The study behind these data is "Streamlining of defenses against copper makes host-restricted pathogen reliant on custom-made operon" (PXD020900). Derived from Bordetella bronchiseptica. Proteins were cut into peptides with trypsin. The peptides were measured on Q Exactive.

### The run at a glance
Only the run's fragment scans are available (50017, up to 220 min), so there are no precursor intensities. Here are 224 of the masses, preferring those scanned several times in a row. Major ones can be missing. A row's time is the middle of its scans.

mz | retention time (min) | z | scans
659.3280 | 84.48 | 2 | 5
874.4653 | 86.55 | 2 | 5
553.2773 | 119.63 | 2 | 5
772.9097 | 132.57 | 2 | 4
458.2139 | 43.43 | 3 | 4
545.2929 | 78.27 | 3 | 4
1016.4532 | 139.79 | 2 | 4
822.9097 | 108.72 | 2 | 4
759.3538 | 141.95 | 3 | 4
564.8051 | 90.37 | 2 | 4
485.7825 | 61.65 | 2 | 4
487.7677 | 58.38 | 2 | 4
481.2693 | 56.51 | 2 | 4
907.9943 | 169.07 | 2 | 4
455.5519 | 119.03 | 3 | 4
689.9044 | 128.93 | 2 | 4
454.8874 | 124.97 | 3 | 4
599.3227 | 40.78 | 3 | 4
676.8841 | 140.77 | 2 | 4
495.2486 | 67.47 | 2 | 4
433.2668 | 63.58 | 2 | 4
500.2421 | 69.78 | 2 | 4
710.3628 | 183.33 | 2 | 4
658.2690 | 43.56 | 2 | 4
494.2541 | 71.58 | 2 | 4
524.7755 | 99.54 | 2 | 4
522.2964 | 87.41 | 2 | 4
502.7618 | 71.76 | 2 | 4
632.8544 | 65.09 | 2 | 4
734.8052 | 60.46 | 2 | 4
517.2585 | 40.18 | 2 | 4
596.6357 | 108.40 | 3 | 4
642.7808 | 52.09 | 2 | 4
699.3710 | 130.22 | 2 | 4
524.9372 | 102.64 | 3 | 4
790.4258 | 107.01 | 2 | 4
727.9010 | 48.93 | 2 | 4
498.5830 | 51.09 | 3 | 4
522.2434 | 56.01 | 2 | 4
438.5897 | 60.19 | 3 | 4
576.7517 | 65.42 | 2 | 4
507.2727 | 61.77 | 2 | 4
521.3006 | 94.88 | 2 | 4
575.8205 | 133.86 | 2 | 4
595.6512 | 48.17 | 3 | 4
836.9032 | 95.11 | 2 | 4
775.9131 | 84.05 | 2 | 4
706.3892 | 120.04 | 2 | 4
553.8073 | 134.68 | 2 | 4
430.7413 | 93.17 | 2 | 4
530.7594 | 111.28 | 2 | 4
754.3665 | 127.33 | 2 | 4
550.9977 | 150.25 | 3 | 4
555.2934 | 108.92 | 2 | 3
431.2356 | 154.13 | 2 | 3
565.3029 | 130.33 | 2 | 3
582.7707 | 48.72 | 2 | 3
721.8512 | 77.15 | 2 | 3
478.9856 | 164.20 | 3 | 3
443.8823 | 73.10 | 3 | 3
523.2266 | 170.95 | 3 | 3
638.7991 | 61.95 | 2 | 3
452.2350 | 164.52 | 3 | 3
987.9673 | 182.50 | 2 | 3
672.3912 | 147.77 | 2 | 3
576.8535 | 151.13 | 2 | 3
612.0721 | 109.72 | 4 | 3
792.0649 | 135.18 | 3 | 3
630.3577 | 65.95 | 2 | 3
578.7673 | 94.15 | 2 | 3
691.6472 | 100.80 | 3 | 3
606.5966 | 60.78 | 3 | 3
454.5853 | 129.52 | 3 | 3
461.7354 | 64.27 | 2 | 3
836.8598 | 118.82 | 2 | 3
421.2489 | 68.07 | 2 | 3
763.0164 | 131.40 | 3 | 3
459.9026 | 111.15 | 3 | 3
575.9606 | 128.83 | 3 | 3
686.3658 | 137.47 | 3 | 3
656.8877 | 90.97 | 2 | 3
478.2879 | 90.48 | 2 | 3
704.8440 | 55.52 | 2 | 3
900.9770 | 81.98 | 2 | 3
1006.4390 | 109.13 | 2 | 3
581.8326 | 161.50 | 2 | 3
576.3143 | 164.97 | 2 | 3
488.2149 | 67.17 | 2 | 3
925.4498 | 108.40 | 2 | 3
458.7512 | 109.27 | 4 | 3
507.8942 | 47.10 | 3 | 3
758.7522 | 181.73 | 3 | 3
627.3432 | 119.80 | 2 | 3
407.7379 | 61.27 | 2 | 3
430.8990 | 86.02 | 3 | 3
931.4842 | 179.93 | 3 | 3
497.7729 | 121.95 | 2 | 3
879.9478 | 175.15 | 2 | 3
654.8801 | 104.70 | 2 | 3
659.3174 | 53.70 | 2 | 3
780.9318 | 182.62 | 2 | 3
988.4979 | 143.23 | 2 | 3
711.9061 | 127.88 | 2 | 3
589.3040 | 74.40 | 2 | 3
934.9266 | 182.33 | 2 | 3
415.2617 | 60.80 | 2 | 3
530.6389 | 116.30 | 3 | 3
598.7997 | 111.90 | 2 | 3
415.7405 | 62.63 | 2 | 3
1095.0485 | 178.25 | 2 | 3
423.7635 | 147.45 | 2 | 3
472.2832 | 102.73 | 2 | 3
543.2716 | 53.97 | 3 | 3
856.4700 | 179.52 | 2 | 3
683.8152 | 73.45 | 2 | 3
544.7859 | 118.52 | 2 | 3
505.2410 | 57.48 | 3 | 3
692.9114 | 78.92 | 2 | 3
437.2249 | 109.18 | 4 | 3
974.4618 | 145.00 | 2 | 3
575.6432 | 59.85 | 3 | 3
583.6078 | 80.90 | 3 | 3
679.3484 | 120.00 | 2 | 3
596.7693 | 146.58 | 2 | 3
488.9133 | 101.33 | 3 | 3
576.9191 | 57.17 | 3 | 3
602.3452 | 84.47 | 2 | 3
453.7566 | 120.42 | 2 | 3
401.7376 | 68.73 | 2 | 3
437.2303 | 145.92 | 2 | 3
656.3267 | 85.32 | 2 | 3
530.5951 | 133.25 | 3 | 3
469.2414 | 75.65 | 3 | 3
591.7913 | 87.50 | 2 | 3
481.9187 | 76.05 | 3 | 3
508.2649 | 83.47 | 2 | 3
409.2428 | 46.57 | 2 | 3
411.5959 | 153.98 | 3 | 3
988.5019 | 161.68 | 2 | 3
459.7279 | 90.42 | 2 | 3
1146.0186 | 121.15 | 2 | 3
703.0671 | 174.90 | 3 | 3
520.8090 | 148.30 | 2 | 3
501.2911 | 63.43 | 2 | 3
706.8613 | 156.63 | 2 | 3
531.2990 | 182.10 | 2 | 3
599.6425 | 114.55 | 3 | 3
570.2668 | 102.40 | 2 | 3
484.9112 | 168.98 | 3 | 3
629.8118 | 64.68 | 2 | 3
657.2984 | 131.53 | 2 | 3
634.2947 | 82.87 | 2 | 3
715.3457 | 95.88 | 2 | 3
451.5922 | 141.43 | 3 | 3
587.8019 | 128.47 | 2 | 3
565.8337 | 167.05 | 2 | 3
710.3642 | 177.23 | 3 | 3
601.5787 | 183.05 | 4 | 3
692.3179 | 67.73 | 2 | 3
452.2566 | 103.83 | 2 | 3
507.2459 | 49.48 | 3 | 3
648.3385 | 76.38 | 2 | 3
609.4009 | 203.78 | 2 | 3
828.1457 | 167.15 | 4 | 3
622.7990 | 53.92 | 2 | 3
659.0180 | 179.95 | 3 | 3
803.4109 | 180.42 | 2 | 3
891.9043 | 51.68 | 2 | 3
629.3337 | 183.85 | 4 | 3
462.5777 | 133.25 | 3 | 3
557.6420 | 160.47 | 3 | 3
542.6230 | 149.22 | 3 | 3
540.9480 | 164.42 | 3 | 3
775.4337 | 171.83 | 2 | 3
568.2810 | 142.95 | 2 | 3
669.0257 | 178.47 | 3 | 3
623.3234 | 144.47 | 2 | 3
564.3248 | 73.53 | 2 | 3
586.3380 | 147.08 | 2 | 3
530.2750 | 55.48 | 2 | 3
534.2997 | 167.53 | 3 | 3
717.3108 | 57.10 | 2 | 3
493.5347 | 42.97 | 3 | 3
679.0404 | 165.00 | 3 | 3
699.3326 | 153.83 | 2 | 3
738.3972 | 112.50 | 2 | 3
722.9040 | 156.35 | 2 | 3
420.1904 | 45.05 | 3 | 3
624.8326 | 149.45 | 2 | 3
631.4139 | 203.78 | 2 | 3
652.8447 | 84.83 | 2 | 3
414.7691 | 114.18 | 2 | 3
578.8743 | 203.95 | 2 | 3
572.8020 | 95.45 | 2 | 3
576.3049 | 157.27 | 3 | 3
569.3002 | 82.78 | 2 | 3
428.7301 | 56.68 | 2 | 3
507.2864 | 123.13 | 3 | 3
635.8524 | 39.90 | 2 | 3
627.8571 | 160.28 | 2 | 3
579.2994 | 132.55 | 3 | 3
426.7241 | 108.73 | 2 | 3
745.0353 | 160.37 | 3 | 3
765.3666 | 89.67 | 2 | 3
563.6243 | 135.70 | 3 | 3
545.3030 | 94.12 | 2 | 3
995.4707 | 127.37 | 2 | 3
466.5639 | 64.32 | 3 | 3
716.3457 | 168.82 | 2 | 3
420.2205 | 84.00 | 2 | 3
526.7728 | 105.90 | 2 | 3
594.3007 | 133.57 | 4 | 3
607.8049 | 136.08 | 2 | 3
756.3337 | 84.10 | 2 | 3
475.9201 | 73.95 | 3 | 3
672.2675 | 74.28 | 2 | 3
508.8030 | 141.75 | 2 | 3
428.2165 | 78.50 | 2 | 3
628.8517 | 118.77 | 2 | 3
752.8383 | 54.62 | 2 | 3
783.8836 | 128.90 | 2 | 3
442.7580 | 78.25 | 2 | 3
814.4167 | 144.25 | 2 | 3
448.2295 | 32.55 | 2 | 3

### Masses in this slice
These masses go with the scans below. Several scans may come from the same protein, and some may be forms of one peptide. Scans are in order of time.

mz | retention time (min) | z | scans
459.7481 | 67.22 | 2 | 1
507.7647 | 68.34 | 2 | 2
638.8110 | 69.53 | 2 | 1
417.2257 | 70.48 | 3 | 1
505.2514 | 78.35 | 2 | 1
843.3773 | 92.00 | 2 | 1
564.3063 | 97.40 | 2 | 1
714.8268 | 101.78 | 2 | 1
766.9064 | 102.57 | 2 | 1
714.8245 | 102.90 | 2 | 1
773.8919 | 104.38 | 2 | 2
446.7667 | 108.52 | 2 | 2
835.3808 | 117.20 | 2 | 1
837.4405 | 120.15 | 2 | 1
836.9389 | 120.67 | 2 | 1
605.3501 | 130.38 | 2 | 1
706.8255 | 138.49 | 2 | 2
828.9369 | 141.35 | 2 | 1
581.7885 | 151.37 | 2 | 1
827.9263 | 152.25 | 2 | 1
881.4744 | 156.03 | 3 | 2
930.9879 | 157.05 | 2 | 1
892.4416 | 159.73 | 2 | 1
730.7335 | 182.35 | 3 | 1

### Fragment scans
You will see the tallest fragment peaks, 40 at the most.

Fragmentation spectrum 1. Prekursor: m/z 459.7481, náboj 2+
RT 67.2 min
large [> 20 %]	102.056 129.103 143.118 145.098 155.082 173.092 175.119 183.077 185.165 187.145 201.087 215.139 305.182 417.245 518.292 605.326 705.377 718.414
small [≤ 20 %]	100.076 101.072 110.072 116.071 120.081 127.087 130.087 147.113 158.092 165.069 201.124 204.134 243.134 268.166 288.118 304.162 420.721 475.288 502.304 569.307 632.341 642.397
Peptide call: EAISTLER
Chance of being right: 99%
From: FCD domain protein (L490_0678, A0ABR4RGJ4)
Ions assigned:
- a1, 102.056
- y1-NH3, 158.092
- a2, 173.092
- y1, 175.119
- b2-H2O, 183.077
- internal TL-CO, 187.145
- b2, 201.087
- internal IS, 201.124
- internal TL, 215.139
- internal LE, 243.134
- y2, 304.162
- y3, 417.245
- y4, 518.292
- y5, 605.326
- y6, 718.414

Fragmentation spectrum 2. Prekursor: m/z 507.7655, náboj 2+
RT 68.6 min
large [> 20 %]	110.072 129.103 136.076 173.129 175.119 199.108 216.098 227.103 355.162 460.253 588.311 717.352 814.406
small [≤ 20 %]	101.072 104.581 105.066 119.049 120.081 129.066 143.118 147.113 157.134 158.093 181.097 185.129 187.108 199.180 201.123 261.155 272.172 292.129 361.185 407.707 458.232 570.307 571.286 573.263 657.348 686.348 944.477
Peptide call: SLPEQVADR
Chance of being right: 99%
From: FCD domain protein (L490_0678, A0ABR4RGJ4)
Ions assigned:
- Q immonium, 101.072
- y1-NH3, 158.093
- a2, 173.129
- y1, 175.119
- internal PE-CO, 199.108
- b2, 201.123
- internal PE, 227.103
- internal PEQ, 355.162
- y3, 361.185
- y7 2+, 407.707
- y4, 460.253
- y5-NH3, 571.286
- y5, 588.311
- y6, 717.352
- y7, 814.406

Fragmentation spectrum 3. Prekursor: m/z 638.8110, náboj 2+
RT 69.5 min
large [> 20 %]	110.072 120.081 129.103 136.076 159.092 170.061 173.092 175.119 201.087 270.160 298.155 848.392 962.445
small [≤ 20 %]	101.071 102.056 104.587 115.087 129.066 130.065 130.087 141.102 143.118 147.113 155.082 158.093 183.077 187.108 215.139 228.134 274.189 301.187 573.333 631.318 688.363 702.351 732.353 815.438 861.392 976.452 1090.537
Peptide call: WKTEDELAER
Chance of being right: 99%
From: D-beta-D-heptose 7-phosphate kinase (rfaE, Q7WGU8)
Ions assigned:
- E immonium, 102.056
- y1-NH3, 158.093
- W immonium, 159.092
- y1, 175.119
- b2-NH3, 298.155
- y6, 732.353
- y7, 861.392
- y8, 962.445
- y9, 1090.537
Further peaks fit a co-eluting peptide: EAVQC[+57.0215]DEAVVR [z=2] - b2 201.087, y2 274.189, y5 573.333, y6 688.363, y7 848.392, y8 976.452

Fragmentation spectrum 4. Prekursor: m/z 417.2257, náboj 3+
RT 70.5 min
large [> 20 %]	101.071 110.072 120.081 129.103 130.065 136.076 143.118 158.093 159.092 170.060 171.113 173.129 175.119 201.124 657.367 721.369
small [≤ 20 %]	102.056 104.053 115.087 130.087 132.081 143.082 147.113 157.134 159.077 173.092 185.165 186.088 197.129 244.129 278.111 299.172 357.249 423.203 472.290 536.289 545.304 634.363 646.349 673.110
Peptide call: unknown

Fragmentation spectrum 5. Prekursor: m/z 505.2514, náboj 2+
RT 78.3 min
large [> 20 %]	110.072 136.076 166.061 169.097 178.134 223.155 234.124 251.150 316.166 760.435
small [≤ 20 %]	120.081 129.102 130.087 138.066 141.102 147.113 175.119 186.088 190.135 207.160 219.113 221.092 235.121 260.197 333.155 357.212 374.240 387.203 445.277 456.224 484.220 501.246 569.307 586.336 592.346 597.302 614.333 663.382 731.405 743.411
Peptide call: YDGGTLEVR
Chance of being right: 90%
From: aldehyde dehydrogenase (NAD(+)) (L490_0427, A0ABR4R8T1)
Ions assigned:
- Y immonium, 136.076
- y1, 175.119
- y7, 731.405
Further peaks fit a co-eluting peptide: LHPAFANLK [z=2] - y1 147.113, b2 251.150, y2 260.197, y3 374.240, y4 445.277, y5 592.346, y6 663.382, y7 760.435

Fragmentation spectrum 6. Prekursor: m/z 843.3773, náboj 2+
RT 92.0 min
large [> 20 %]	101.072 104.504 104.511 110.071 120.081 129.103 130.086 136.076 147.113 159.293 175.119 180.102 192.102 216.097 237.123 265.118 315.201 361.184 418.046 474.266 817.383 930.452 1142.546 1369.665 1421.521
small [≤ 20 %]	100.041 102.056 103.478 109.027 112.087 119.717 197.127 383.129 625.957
Peptide call: YTSQEM[+15.9949]LNNDLGER
Chance of being right: 90%
From: Transcriptional regulator, IclR family, C-terminal domain protein (L490_0442, A0ABR4R7C9)
Ions assigned:
- Q immonium, 101.072
- E immonium, 102.056
- R-NH3 immonium, 112.087
- Y immonium, 136.076
- y1, 175.119
- a2, 237.123
- b2, 265.118
- y3, 361.184
- y4, 474.266
- y7, 817.383
- y8, 930.452
- y10-CH4SO, 1142.546

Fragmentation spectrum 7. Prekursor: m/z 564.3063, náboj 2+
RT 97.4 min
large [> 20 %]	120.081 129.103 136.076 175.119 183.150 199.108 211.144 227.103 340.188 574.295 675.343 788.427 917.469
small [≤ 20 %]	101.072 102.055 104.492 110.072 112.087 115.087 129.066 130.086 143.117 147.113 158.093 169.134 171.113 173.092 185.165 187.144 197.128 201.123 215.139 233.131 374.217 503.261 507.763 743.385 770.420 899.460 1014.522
Peptide call: LPELTAEQAR
Chance of being right: 99%
From: aldehyde dehydrogenase (NAD(+)) (L490_0427, A0ABR4R8T1)
Ions assigned:
- Q immonium, 101.072
- E immonium, 102.055
- R-NH3 immonium, 112.087
- y1-NH3, 158.093
- internal TA, 173.092
- y1, 175.119
- a2, 183.150
- internal LT-CO, 187.144
- internal LT-H2O, 197.128
- internal PE-CO, 199.108
- b2, 211.144
- internal LT, 215.139
- internal PE, 227.103
- b3, 340.188
- y3, 374.217
- y4, 503.261
- y9 2+, 507.763
- y5, 574.295
- y6, 675.343
- y7-H2O, 770.420
- y7, 788.427
- y8-H2O, 899.460
- y8, 917.469
- y9, 1014.522

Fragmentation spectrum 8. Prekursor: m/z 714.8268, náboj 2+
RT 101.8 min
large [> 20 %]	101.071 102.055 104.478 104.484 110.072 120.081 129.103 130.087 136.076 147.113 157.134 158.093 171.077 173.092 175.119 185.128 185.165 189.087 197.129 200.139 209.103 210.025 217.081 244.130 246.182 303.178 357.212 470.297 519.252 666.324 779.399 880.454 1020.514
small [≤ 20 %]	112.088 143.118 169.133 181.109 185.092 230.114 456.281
Peptide call: SEQGM[+15.9949]TLFTDAGR
Chance of being right: 99%
From: D-beta-D-heptose 7-phosphate kinase (rfaE, Q7WGU8)
Ions assigned:
- Q immonium, 101.071
- E immonium, 102.055
- R-NH3 immonium, 112.088
- F immonium, 120.081
- y1-NH3, 158.093
- y1, 175.119
- a2, 189.087
- b2, 217.081
- y3, 303.178
- y5, 519.252
- y6, 666.324
- y7, 779.399
- y8, 880.454
- y10-CH4SO, 1020.514

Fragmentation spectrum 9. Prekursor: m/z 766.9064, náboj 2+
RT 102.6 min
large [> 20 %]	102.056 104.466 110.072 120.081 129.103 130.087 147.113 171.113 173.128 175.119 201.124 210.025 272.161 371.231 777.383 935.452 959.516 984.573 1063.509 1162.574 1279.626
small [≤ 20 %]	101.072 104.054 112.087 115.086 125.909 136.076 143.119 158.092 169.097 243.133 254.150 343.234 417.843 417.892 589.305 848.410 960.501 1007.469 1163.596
Peptide call: SIAVVGASASTVSGGNR
Chance of being right: 99%
From: Succinyl-CoA ligase-like flavodoxin domain protein (L490_1361, A0ABR4R8A8)
Ions assigned:
- R-NH3 immonium, 112.087
- internal AV-CO, 143.119
- y1-NH3, 158.092
- internal AV, 171.113
- a2, 173.128
- y1, 175.119
- b2, 201.124
- b3-H2O, 254.150
- b3, 272.161
- a4, 343.234
- b4, 371.231
- y6, 589.305
- y8, 777.383
- y9, 848.410
- y10, 935.452
- y12, 1063.509
- y13, 1162.574

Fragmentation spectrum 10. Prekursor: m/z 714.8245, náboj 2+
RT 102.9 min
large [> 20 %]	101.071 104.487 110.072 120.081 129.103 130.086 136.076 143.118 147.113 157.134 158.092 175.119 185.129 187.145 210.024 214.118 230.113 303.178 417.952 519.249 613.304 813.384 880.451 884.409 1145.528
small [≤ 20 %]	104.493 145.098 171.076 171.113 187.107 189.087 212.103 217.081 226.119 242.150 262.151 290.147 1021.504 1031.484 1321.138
The same precursor as scan 8. Shared peaks include that scan's b2, y1, y3, y5 and y8.
Peptide call: SEQGM[+15.9949]TLFTDAGR
Chance of being right: 90%
From: D-beta-D-heptose 7-phosphate kinase (rfaE, Q7WGU8)
Ions assigned:
- Q immonium, 101.071
- F immonium, 120.081
- y1-NH3, 158.092
- y1, 175.119
- a2, 189.087
- b2, 217.081
- y3, 303.178
- y5, 519.249
- y8, 880.451
Further peaks fit a co-eluting peptide: AIVNFAAESHVDR [z=2] - b2 185.129, y2 290.147, y5 613.304, y7 813.384, y9 1031.484, y10 1145.528

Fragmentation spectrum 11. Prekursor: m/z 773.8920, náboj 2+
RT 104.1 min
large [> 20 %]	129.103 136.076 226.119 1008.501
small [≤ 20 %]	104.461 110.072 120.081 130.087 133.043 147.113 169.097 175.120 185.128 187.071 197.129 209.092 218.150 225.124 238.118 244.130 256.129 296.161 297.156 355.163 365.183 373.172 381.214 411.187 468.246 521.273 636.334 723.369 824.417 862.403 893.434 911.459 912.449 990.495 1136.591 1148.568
Peptide call: [-17.0265]-QLADKPSTSPASYAK
Chance of being right: 99%
From: FCD domain protein (L490_0678, A0ABR4RGJ4)
Ions assigned:
- y1-H2O, 129.103
- y1-NH3, 130.087
- Y immonium, 136.076
- y1, 147.113
- internal PA, 169.097
- internal LA, 185.128
- internal AD, 187.071
- a2, 197.129
- y2, 218.150
- b2, 225.124
- internal SPA-H2O, 238.118
- internal DK, 244.130
- internal SPA, 256.129
- b3, 296.161
- internal PSTS, 373.172
- y3, 381.214
- b4, 411.187
- y4, 468.246
- b5-H2O, 521.273
- b6, 636.334
- b7, 723.369
- b8, 824.417
- b9-H2O, 893.434
- b10-H2O, 990.495
- b10, 1008.501
- y11, 1136.591
- b12-H2O, 1148.568

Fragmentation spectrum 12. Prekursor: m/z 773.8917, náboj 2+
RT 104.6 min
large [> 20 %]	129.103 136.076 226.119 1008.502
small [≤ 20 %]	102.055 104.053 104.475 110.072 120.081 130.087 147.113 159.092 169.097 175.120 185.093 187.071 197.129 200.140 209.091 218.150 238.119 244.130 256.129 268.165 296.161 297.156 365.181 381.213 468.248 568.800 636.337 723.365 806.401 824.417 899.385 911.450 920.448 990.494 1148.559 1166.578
The same precursor as scan 11. Shared peaks include that scan's b6, b7, b8, b10, y1, y2, y3 and y4.
Peptide call: [-17.0265]-QLADKPSTSPASYAK
Chance of being right: 99%
From: FCD domain protein (L490_0678, A0ABR4RGJ4)
Ions assigned:
- y1-H2O, 129.103
- y1-NH3, 130.087
- Y immonium, 136.076
- y1, 147.113
- internal PA, 169.097
- internal PS, 185.093
- internal AD, 187.071
- a2, 197.129
- y2-H2O, 200.140
- y2, 218.150
- internal SPA-H2O, 238.119
- internal DK, 244.130
- internal SPA, 256.129
- a3, 268.165
- b3, 296.161
- y3, 381.213
- y4, 468.248
- y11 2+, 568.800
- b6, 636.337
- b7, 723.365
- b8-H2O, 806.401
- b8, 824.417
- b9, 911.450
- b10-H2O, 990.494
- b10, 1008.502
- b12-H2O, 1148.559
- b12, 1166.578

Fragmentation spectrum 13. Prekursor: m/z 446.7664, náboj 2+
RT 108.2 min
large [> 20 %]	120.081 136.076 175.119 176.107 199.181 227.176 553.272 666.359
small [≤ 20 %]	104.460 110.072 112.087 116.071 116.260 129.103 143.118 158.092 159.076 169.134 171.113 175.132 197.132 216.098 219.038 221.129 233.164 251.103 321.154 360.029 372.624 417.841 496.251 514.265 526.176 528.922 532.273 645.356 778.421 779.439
Peptide call: LLLGASYR
Chance of being right: 99%
From: FCD domain protein (L490_0678, A0ABR4RGJ4)
Ions assigned:
- R-NH3 immonium, 112.087
- Y immonium, 136.076
- internal LG-CO, 143.118
- y1-NH3, 158.092
- internal AS, 159.076
- internal LG, 171.113
- y1, 175.119
- a2, 199.181
- internal GAS, 216.098
- b2, 227.176
- internal SY, 251.103
- y2-NH3, 321.154
- y4, 496.251
- y5, 553.272
- y6, 666.359
- y7, 779.439

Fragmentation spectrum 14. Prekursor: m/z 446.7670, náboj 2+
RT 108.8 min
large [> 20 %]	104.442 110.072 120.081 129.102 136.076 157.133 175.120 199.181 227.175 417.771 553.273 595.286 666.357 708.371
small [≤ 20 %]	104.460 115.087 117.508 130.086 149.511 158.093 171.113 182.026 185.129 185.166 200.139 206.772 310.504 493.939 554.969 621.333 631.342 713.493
The same precursor as scan 13. Recurring here: that scan's b2, y1, y5 and y6.
Peptide call: LLLGASYR
Chance of being right: 90%
From: FCD domain protein (L490_0678, A0ABR4RGJ4)
Ions assigned:
- Y immonium, 136.076
- y1-NH3, 158.093
- internal LG, 171.113
- y1, 175.120
- a2, 199.181
- b2, 227.175
- y5, 553.273
- y6, 666.357

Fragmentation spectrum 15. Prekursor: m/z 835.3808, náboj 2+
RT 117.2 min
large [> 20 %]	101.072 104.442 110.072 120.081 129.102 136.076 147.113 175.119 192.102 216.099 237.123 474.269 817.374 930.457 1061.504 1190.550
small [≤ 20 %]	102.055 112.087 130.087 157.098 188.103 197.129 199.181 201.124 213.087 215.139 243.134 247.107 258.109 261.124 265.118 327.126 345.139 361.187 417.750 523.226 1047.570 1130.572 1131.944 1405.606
Against scan 6, this peptide measures about 15.99 Da lighter. Shared peaks include scan 6's b2, y1, y3, y4, y7 and y8.
Peptide call: YTSQEMLNNDLGER
Chance of being right: 99%
From: Transcriptional regulator, IclR family, C-terminal domain protein (L490_0442, A0ABR4R7C9)
Ions assigned:
- Q immonium, 101.072
- E immonium, 102.055
- R-NH3 immonium, 112.087
- Y immonium, 136.076
- y1, 175.119
- internal SQ-CO, 188.103
- internal SQ, 216.099
- a2, 237.123
- b2-H2O, 247.107
- internal QE, 258.109
- b2, 265.118
- internal SQE, 345.139
- y3, 361.187
- y4, 474.269
- y7, 817.374
- y8, 930.457
- y9, 1061.504
- y10, 1190.550

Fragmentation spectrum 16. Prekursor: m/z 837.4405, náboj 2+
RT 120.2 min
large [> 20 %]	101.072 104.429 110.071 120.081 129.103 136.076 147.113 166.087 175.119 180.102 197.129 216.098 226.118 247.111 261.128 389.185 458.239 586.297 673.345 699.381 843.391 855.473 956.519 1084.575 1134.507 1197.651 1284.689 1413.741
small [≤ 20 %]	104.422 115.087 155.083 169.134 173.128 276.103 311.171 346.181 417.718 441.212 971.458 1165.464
Peptide call: LM[+15.9949]QSIQTGVLQPGER isolated at M+1
Chance of being right: 99%
From: FCD domain protein (L490_0678, A0ABR4RGJ4)
Ions assigned:
- Q immonium, 101.072
- y1, 175.119
- b2-CH4SO, 197.129
- b2, 261.128
- b3, 389.185
- y4-NH3, 441.212
- y4, 458.239
- y5, 586.297
- y6, 699.381
- y8, 855.473
- y9, 956.519
- y10, 1084.575
- y11, 1197.651
- y12, 1284.689

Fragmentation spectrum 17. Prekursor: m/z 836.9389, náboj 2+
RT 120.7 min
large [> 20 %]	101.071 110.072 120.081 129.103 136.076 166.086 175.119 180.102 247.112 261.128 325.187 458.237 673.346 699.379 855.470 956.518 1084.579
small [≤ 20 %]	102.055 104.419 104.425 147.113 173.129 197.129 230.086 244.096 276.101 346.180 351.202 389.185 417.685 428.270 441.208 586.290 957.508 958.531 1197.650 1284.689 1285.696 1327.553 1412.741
Peptide call: LM[+15.9949]QSIQTGVLQPGER
Chance of being right: 99%
From: FCD domain protein (L490_0678, A0ABR4RGJ4)
Ions assigned:
- Q immonium, 101.071
- E immonium, 102.055
- y1, 175.119
- b2-CH4SO, 197.129
- b2, 261.128
- internal M[+15.9949]Q, 276.101
- b3-CH4SO, 325.187
- b3, 389.185
- y4-NH3, 441.208
- y4, 458.237
- y5, 586.290
- y6, 699.379
- y8, 855.470
- y9, 956.518
- y10, 1084.579
- y11, 1197.650
- y12, 1284.689
- y12 iso1, 1285.696
- y13, 1412.741

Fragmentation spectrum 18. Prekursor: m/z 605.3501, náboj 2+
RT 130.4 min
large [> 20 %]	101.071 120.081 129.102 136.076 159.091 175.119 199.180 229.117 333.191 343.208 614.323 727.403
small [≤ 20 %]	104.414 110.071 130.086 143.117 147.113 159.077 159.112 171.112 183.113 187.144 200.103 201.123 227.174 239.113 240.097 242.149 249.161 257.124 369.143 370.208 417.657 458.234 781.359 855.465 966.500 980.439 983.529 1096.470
Peptide call: LLQQLGVDPAR
Chance of being right: 99%
From: aldehyde dehydrogenase (NAD(+)) (L490_0427, A0ABR4R8T1)
Ions assigned:
- Q immonium, 101.071
- y1, 175.119
- a2, 199.180
- b2, 227.174
- y3, 343.208
- internal LQQ, 370.208
- y4, 458.234
- y6, 614.323
- y7, 727.403
- y8, 855.465
- y9-NH3, 966.500
- y9, 983.529

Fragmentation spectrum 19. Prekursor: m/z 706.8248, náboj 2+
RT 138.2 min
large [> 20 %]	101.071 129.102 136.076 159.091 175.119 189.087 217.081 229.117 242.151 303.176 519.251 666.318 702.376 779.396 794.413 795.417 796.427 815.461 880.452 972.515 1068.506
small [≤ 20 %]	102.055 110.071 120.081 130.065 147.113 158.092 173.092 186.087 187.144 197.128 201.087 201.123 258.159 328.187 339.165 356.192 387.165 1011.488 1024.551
Relative to scan 10, the neutral mass is about 16.00 Da lighter. Shared peaks include that scan's b2, y1, y3, y5 and y8.
Peptide call: SEQGMTLFTDAGR
Chance of being right: 99%
From: D-beta-D-heptose 7-phosphate kinase (rfaE, Q7WGU8)
Ions assigned:
- Q immonium, 101.071
- E immonium, 102.055
- F immonium, 120.081
- y1-NH3, 158.092
- y1, 175.119
- a2, 189.087
- b2, 217.081
- y3, 303.176
- y5, 519.251
- y6, 666.318
- y7, 779.396
- y8, 880.452
- y9, 1011.488
- y10, 1068.506

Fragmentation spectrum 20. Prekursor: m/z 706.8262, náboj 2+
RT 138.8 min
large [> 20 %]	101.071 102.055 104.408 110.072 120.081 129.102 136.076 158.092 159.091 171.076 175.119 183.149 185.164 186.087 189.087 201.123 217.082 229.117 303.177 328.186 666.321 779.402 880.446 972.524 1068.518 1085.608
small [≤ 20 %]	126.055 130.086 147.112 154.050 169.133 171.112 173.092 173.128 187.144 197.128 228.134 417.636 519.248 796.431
Same precursor as scan 19. The peaks in common include that scan's b2, y1, y3, y5, y6, y7, y8 and y10.
Peptide call: SEQGMTLFTDAGR
Chance of being right: 99%
From: D-beta-D-heptose 7-phosphate kinase (rfaE, Q7WGU8)
Ions assigned:
- Q immonium, 101.071
- E immonium, 102.055
- F immonium, 120.081
- y1-NH3, 158.092
- y1, 175.119
- a2, 189.087
- b2, 217.082
- y3, 303.177
- y5, 519.248
- y6, 666.321
- y7, 779.402
- y8, 880.446
- y10, 1068.518

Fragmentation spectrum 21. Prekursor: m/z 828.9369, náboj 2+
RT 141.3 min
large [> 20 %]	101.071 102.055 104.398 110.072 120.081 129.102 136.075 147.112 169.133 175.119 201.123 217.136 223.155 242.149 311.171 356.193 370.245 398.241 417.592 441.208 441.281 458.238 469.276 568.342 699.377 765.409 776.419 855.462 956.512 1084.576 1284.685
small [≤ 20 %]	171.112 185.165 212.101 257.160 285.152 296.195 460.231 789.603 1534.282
Compared with scan 17, the neutral mass is about 16.00 Da lighter. Shared peaks include that scan's y1, y4, y6, y8, y9, y10 and y12.
Peptide call: LMQSIQTGVLQPGER
Chance of being right: 99%
From: FCD domain protein (L490_0678, A0ABR4RGJ4)
Ions assigned:
- Q immonium, 101.071
- E immonium, 102.055
- y1, 175.119
- a2, 217.136
- internal GVLQ, 398.241
- y4-NH3, 441.208
- y4, 458.238
- y6, 699.377
- y8, 855.462
- y9, 956.512
- y10, 1084.576
- y12, 1284.685

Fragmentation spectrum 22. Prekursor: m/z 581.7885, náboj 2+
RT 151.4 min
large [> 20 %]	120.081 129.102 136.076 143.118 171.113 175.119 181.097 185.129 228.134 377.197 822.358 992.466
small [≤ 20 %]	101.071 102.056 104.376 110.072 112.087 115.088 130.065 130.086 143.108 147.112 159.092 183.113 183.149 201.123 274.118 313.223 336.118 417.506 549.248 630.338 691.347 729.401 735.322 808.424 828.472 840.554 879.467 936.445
Peptide call: AVGLSWGDAMR
Chance of being right: 99%
From: D-beta-D-heptose 7-phosphate kinase (rfaE, Q7WGU8)
Ions assigned:
- R-NH3 immonium, 112.087
- a2, 143.118
- W immonium, 159.092
- b2, 171.113
- y1, 175.119
- internal LS-H2O, 183.113
- internal LS, 201.123
- b3, 228.134
- internal SW, 274.118
- y3, 377.197
- y5, 549.248
- y6, 735.322
- y7, 822.358
- y9, 992.466

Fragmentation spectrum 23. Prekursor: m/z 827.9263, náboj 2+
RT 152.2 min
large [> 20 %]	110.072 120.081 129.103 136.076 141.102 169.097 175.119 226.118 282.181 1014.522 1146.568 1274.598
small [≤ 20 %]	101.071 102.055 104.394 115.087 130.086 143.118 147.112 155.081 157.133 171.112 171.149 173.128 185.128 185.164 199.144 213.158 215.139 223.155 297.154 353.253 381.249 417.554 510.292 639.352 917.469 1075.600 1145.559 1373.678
Peptide call: PALVEMPAQSEVVER
Chance of being right: 99%
From: aldehyde dehydrogenase (NAD(+)) (L490_0427, A0ABR4R8T1)
Ions assigned:
- Q immonium, 101.071
- E immonium, 102.055
- a2, 141.102
- internal AL-CO, 157.133
- b2, 169.097
- internal VV-CO, 171.149
- y1, 175.119
- internal AL, 185.128
- internal LV-CO, 185.164
- internal VV, 199.144
- internal LV, 213.158
- b3, 282.181
- internal PAQ, 297.154
- a4, 353.253
- b4, 381.249
- b5, 510.292
- y8, 917.469
- y9, 1014.522
- y10, 1145.559
- y10 iso1, 1146.568
- y11, 1274.598
- y12, 1373.678

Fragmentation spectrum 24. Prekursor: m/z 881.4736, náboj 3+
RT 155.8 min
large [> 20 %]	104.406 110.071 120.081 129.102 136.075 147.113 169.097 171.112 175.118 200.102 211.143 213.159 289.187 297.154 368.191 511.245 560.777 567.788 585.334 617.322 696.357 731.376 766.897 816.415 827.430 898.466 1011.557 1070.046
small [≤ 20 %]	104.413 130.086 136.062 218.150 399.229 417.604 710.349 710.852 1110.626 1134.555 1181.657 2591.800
Peptide call: IPTSYGHHQLVLDAVLANQPAQAAK
Chance of being right: 99%
From: FCD domain protein (L490_0817, A0ABR4RFZ9)
Ions assigned:
- H immonium, 110.071
- y1-H2O, 129.102
- y1-NH3, 130.086
- Y immonium, 136.075
- y1, 147.113
- internal PA, 169.097
- internal AV, 171.112
- internal AQ, 200.102
- b2, 211.143
- internal LV, 213.159
- y2, 218.150
- y3, 289.187
- internal QPA, 297.154
- internal PAQA, 368.191
- b4, 399.229
- b9 2+, 511.245
- b10 2+, 567.788
- y6, 585.334
- b11 2+, 617.322
- b13 2+, 731.376
- b14 2+, 766.897
- y8, 827.430
- y9, 898.466
- y10, 1011.557
- y11, 1110.626
- b10, 1134.555
- y12, 1181.657

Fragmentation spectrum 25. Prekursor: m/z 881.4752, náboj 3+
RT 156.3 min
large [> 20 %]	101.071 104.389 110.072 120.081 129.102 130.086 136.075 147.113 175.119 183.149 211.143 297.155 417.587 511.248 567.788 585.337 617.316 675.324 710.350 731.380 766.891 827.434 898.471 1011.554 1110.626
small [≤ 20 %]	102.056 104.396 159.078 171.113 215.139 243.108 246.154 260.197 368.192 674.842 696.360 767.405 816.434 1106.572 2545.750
The same precursor as scan 24. The peaks in common include scan 24's b13 2+, b14 2+, y1, y6, y8, y9, y10 and y11.
Peptide call: IPTSYGHHQLVLDAVLANQPAQAAK
Chance of being right: 90%
From: FCD domain protein (L490_0817, A0ABR4RFZ9)
Ions assigned:
- Q immonium, 101.071
- H immonium, 110.072
- y1-H2O, 129.102
- y1-NH3, 130.086
- Y immonium, 136.075
- y1, 147.113
- internal AV, 171.113
- a2, 183.149
- b2, 211.143
- internal NQ, 243.108
- internal QPA, 297.155
- internal PAQA, 368.192
- b9 2+, 511.248
- b10 2+, 567.788
- y6, 585.337
- b11 2+, 617.316
- y7-NH3, 696.360
- b13 2+, 731.380
- b14 2+, 766.891
- b15 2+, 816.434
- y8, 827.434
- y9, 898.471
- y10, 1011.554
- y11, 1110.626

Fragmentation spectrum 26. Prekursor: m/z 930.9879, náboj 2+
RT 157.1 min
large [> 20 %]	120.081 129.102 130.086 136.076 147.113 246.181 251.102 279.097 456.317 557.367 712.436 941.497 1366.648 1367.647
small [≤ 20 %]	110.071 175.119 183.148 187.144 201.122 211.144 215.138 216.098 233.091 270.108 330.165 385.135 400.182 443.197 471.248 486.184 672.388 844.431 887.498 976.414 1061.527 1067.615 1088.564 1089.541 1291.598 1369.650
Peptide call: TTNTVNYGNALPLAQGVK
Chance of being right: 60%
From: aldehyde dehydrogenase (NAD(+)) (L490_0427, A0ABR4R8T1), if the peptide is right
Ions assigned:
- y1-H2O, 129.102
- y1-NH3, 130.086
- Y immonium, 136.076
- y1, 147.113
- y2, 246.181
- b4-H2O, 400.182
- y7, 712.436
- y11, 1067.615

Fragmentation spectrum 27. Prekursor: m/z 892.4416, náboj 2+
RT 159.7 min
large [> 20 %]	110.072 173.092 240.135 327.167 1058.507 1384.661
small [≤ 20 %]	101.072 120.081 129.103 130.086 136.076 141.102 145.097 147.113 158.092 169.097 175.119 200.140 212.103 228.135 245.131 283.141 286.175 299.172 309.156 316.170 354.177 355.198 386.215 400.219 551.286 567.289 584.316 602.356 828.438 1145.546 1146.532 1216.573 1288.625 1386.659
Peptide call: no peptide assigned

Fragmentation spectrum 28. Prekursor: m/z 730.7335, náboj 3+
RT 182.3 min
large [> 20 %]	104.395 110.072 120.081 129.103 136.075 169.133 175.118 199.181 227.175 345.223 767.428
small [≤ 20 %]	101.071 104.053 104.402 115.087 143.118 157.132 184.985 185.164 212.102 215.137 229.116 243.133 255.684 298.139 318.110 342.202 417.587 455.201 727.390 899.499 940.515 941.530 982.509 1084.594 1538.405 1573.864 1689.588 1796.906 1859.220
Peptide call: LLDSLDPQGRPVATGLPDVAR
Chance of being right: 90%
From: Thioredoxin domain protein (L490_3799, A0ABR4RBH9)
Ions assigned:
- Q immonium, 101.071
- y1, 175.118
- a2, 199.181
- b2, 227.175
- b3, 342.202
- y3, 345.223
- y15 2+, 767.428
- y9, 899.499
- y19 2+, 982.509

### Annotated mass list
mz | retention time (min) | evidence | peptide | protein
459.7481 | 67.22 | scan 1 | EAISTLER | FCD domain protein (A0ABR4RGJ4)
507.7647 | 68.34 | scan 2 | SLPEQVADR | FCD domain protein (A0ABR4RGJ4)
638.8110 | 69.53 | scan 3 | WKTEDELAER | rfaE
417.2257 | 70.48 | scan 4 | unassigned | -
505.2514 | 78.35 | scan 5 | YDGGTLEVR | aldehyde dehydrogenase (NAD(+)) (A0ABR4R8T1)
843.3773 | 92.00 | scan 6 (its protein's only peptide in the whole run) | YTSQEM[+15.9949]LNNDLGER | Transcriptional regulator, IclR family, C-terminal domain protein (A0ABR4R7C9) (rests on one peptide)
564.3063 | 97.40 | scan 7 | LPELTAEQAR | aldehyde dehydrogenase (NAD(+)) (A0ABR4R8T1)
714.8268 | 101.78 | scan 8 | SEQGM[+15.9949]TLFTDAGR | rfaE
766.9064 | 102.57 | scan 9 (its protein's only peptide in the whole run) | SIAVVGASASTVSGGNR | Succinyl-CoA ligase-like flavodoxin domain protein (A0ABR4R8A8) (rests on one peptide)
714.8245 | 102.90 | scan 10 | SEQGM[+15.9949]TLFTDAGR | rfaE
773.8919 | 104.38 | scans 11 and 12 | [-17.0265]-QLADKPSTSPASYAK | FCD domain protein (A0ABR4RGJ4)
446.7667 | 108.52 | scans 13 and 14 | LLLGASYR | FCD domain protein (A0ABR4RGJ4)
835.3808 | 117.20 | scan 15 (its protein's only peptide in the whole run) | YTSQEMLNNDLGER | Transcriptional regulator, IclR family, C-terminal domain protein (A0ABR4R7C9) (rests on one peptide)
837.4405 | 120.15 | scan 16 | LM[+15.9949]QSIQTGVLQPGER isolated at M+1 | FCD domain protein (A0ABR4RGJ4)
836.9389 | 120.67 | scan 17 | LM[+15.9949]QSIQTGVLQPGER | FCD domain protein (A0ABR4RGJ4)
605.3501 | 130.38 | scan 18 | LLQQLGVDPAR | aldehyde dehydrogenase (NAD(+)) (A0ABR4R8T1)
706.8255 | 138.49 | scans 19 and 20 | SEQGMTLFTDAGR | rfaE
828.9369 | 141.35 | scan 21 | LMQSIQTGVLQPGER | FCD domain protein (A0ABR4RGJ4)
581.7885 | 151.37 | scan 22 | AVGLSWGDAMR | rfaE
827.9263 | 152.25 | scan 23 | PALVEMPAQSEVVER | aldehyde dehydrogenase (NAD(+)) (A0ABR4R8T1)
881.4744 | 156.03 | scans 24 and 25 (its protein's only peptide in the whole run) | IPTSYGHHQLVLDAVLANQPAQAAK | FCD domain protein (A0ABR4RFZ9) (rests on one peptide)
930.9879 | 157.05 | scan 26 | TTNTVNYGNALPLAQGVK (uncertain) | aldehyde dehydrogenase (NAD(+)) (A0ABR4R8T1), if the peptide is right
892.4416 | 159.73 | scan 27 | unassigned | -
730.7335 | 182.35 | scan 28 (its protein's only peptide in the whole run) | LLDSLDPQGRPVATGLPDVAR | Thioredoxin domain protein (A0ABR4RBH9) (rests on one peptide)

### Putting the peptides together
- Scans 1, 2, 11, 12, 13, 14, 16, 17 and 21: 5 peptides of FCD domain protein (L490_0678, A0ABR4RGJ4). These scans cover residues 46-69, 88-95, 156-170 and 246-253 of its 261 residues.
- Scans 3, 8, 10, 19, 20 and 22: 3 peptides of D-beta-D-heptose 7-phosphate kinase (rfaE, Q7WGU8). These scans cover residues 207-216, 234-246 and 275-285 of its 313 residues.
- Scans 5, 7, 18 and 23: 4 peptides of aldehyde dehydrogenase (NAD(+)) (L490_0427, A0ABR4R8T1). These scans cover residues 15-34, 45-54 and 380-394 of its 509 residues. Scan 26 may belong here too.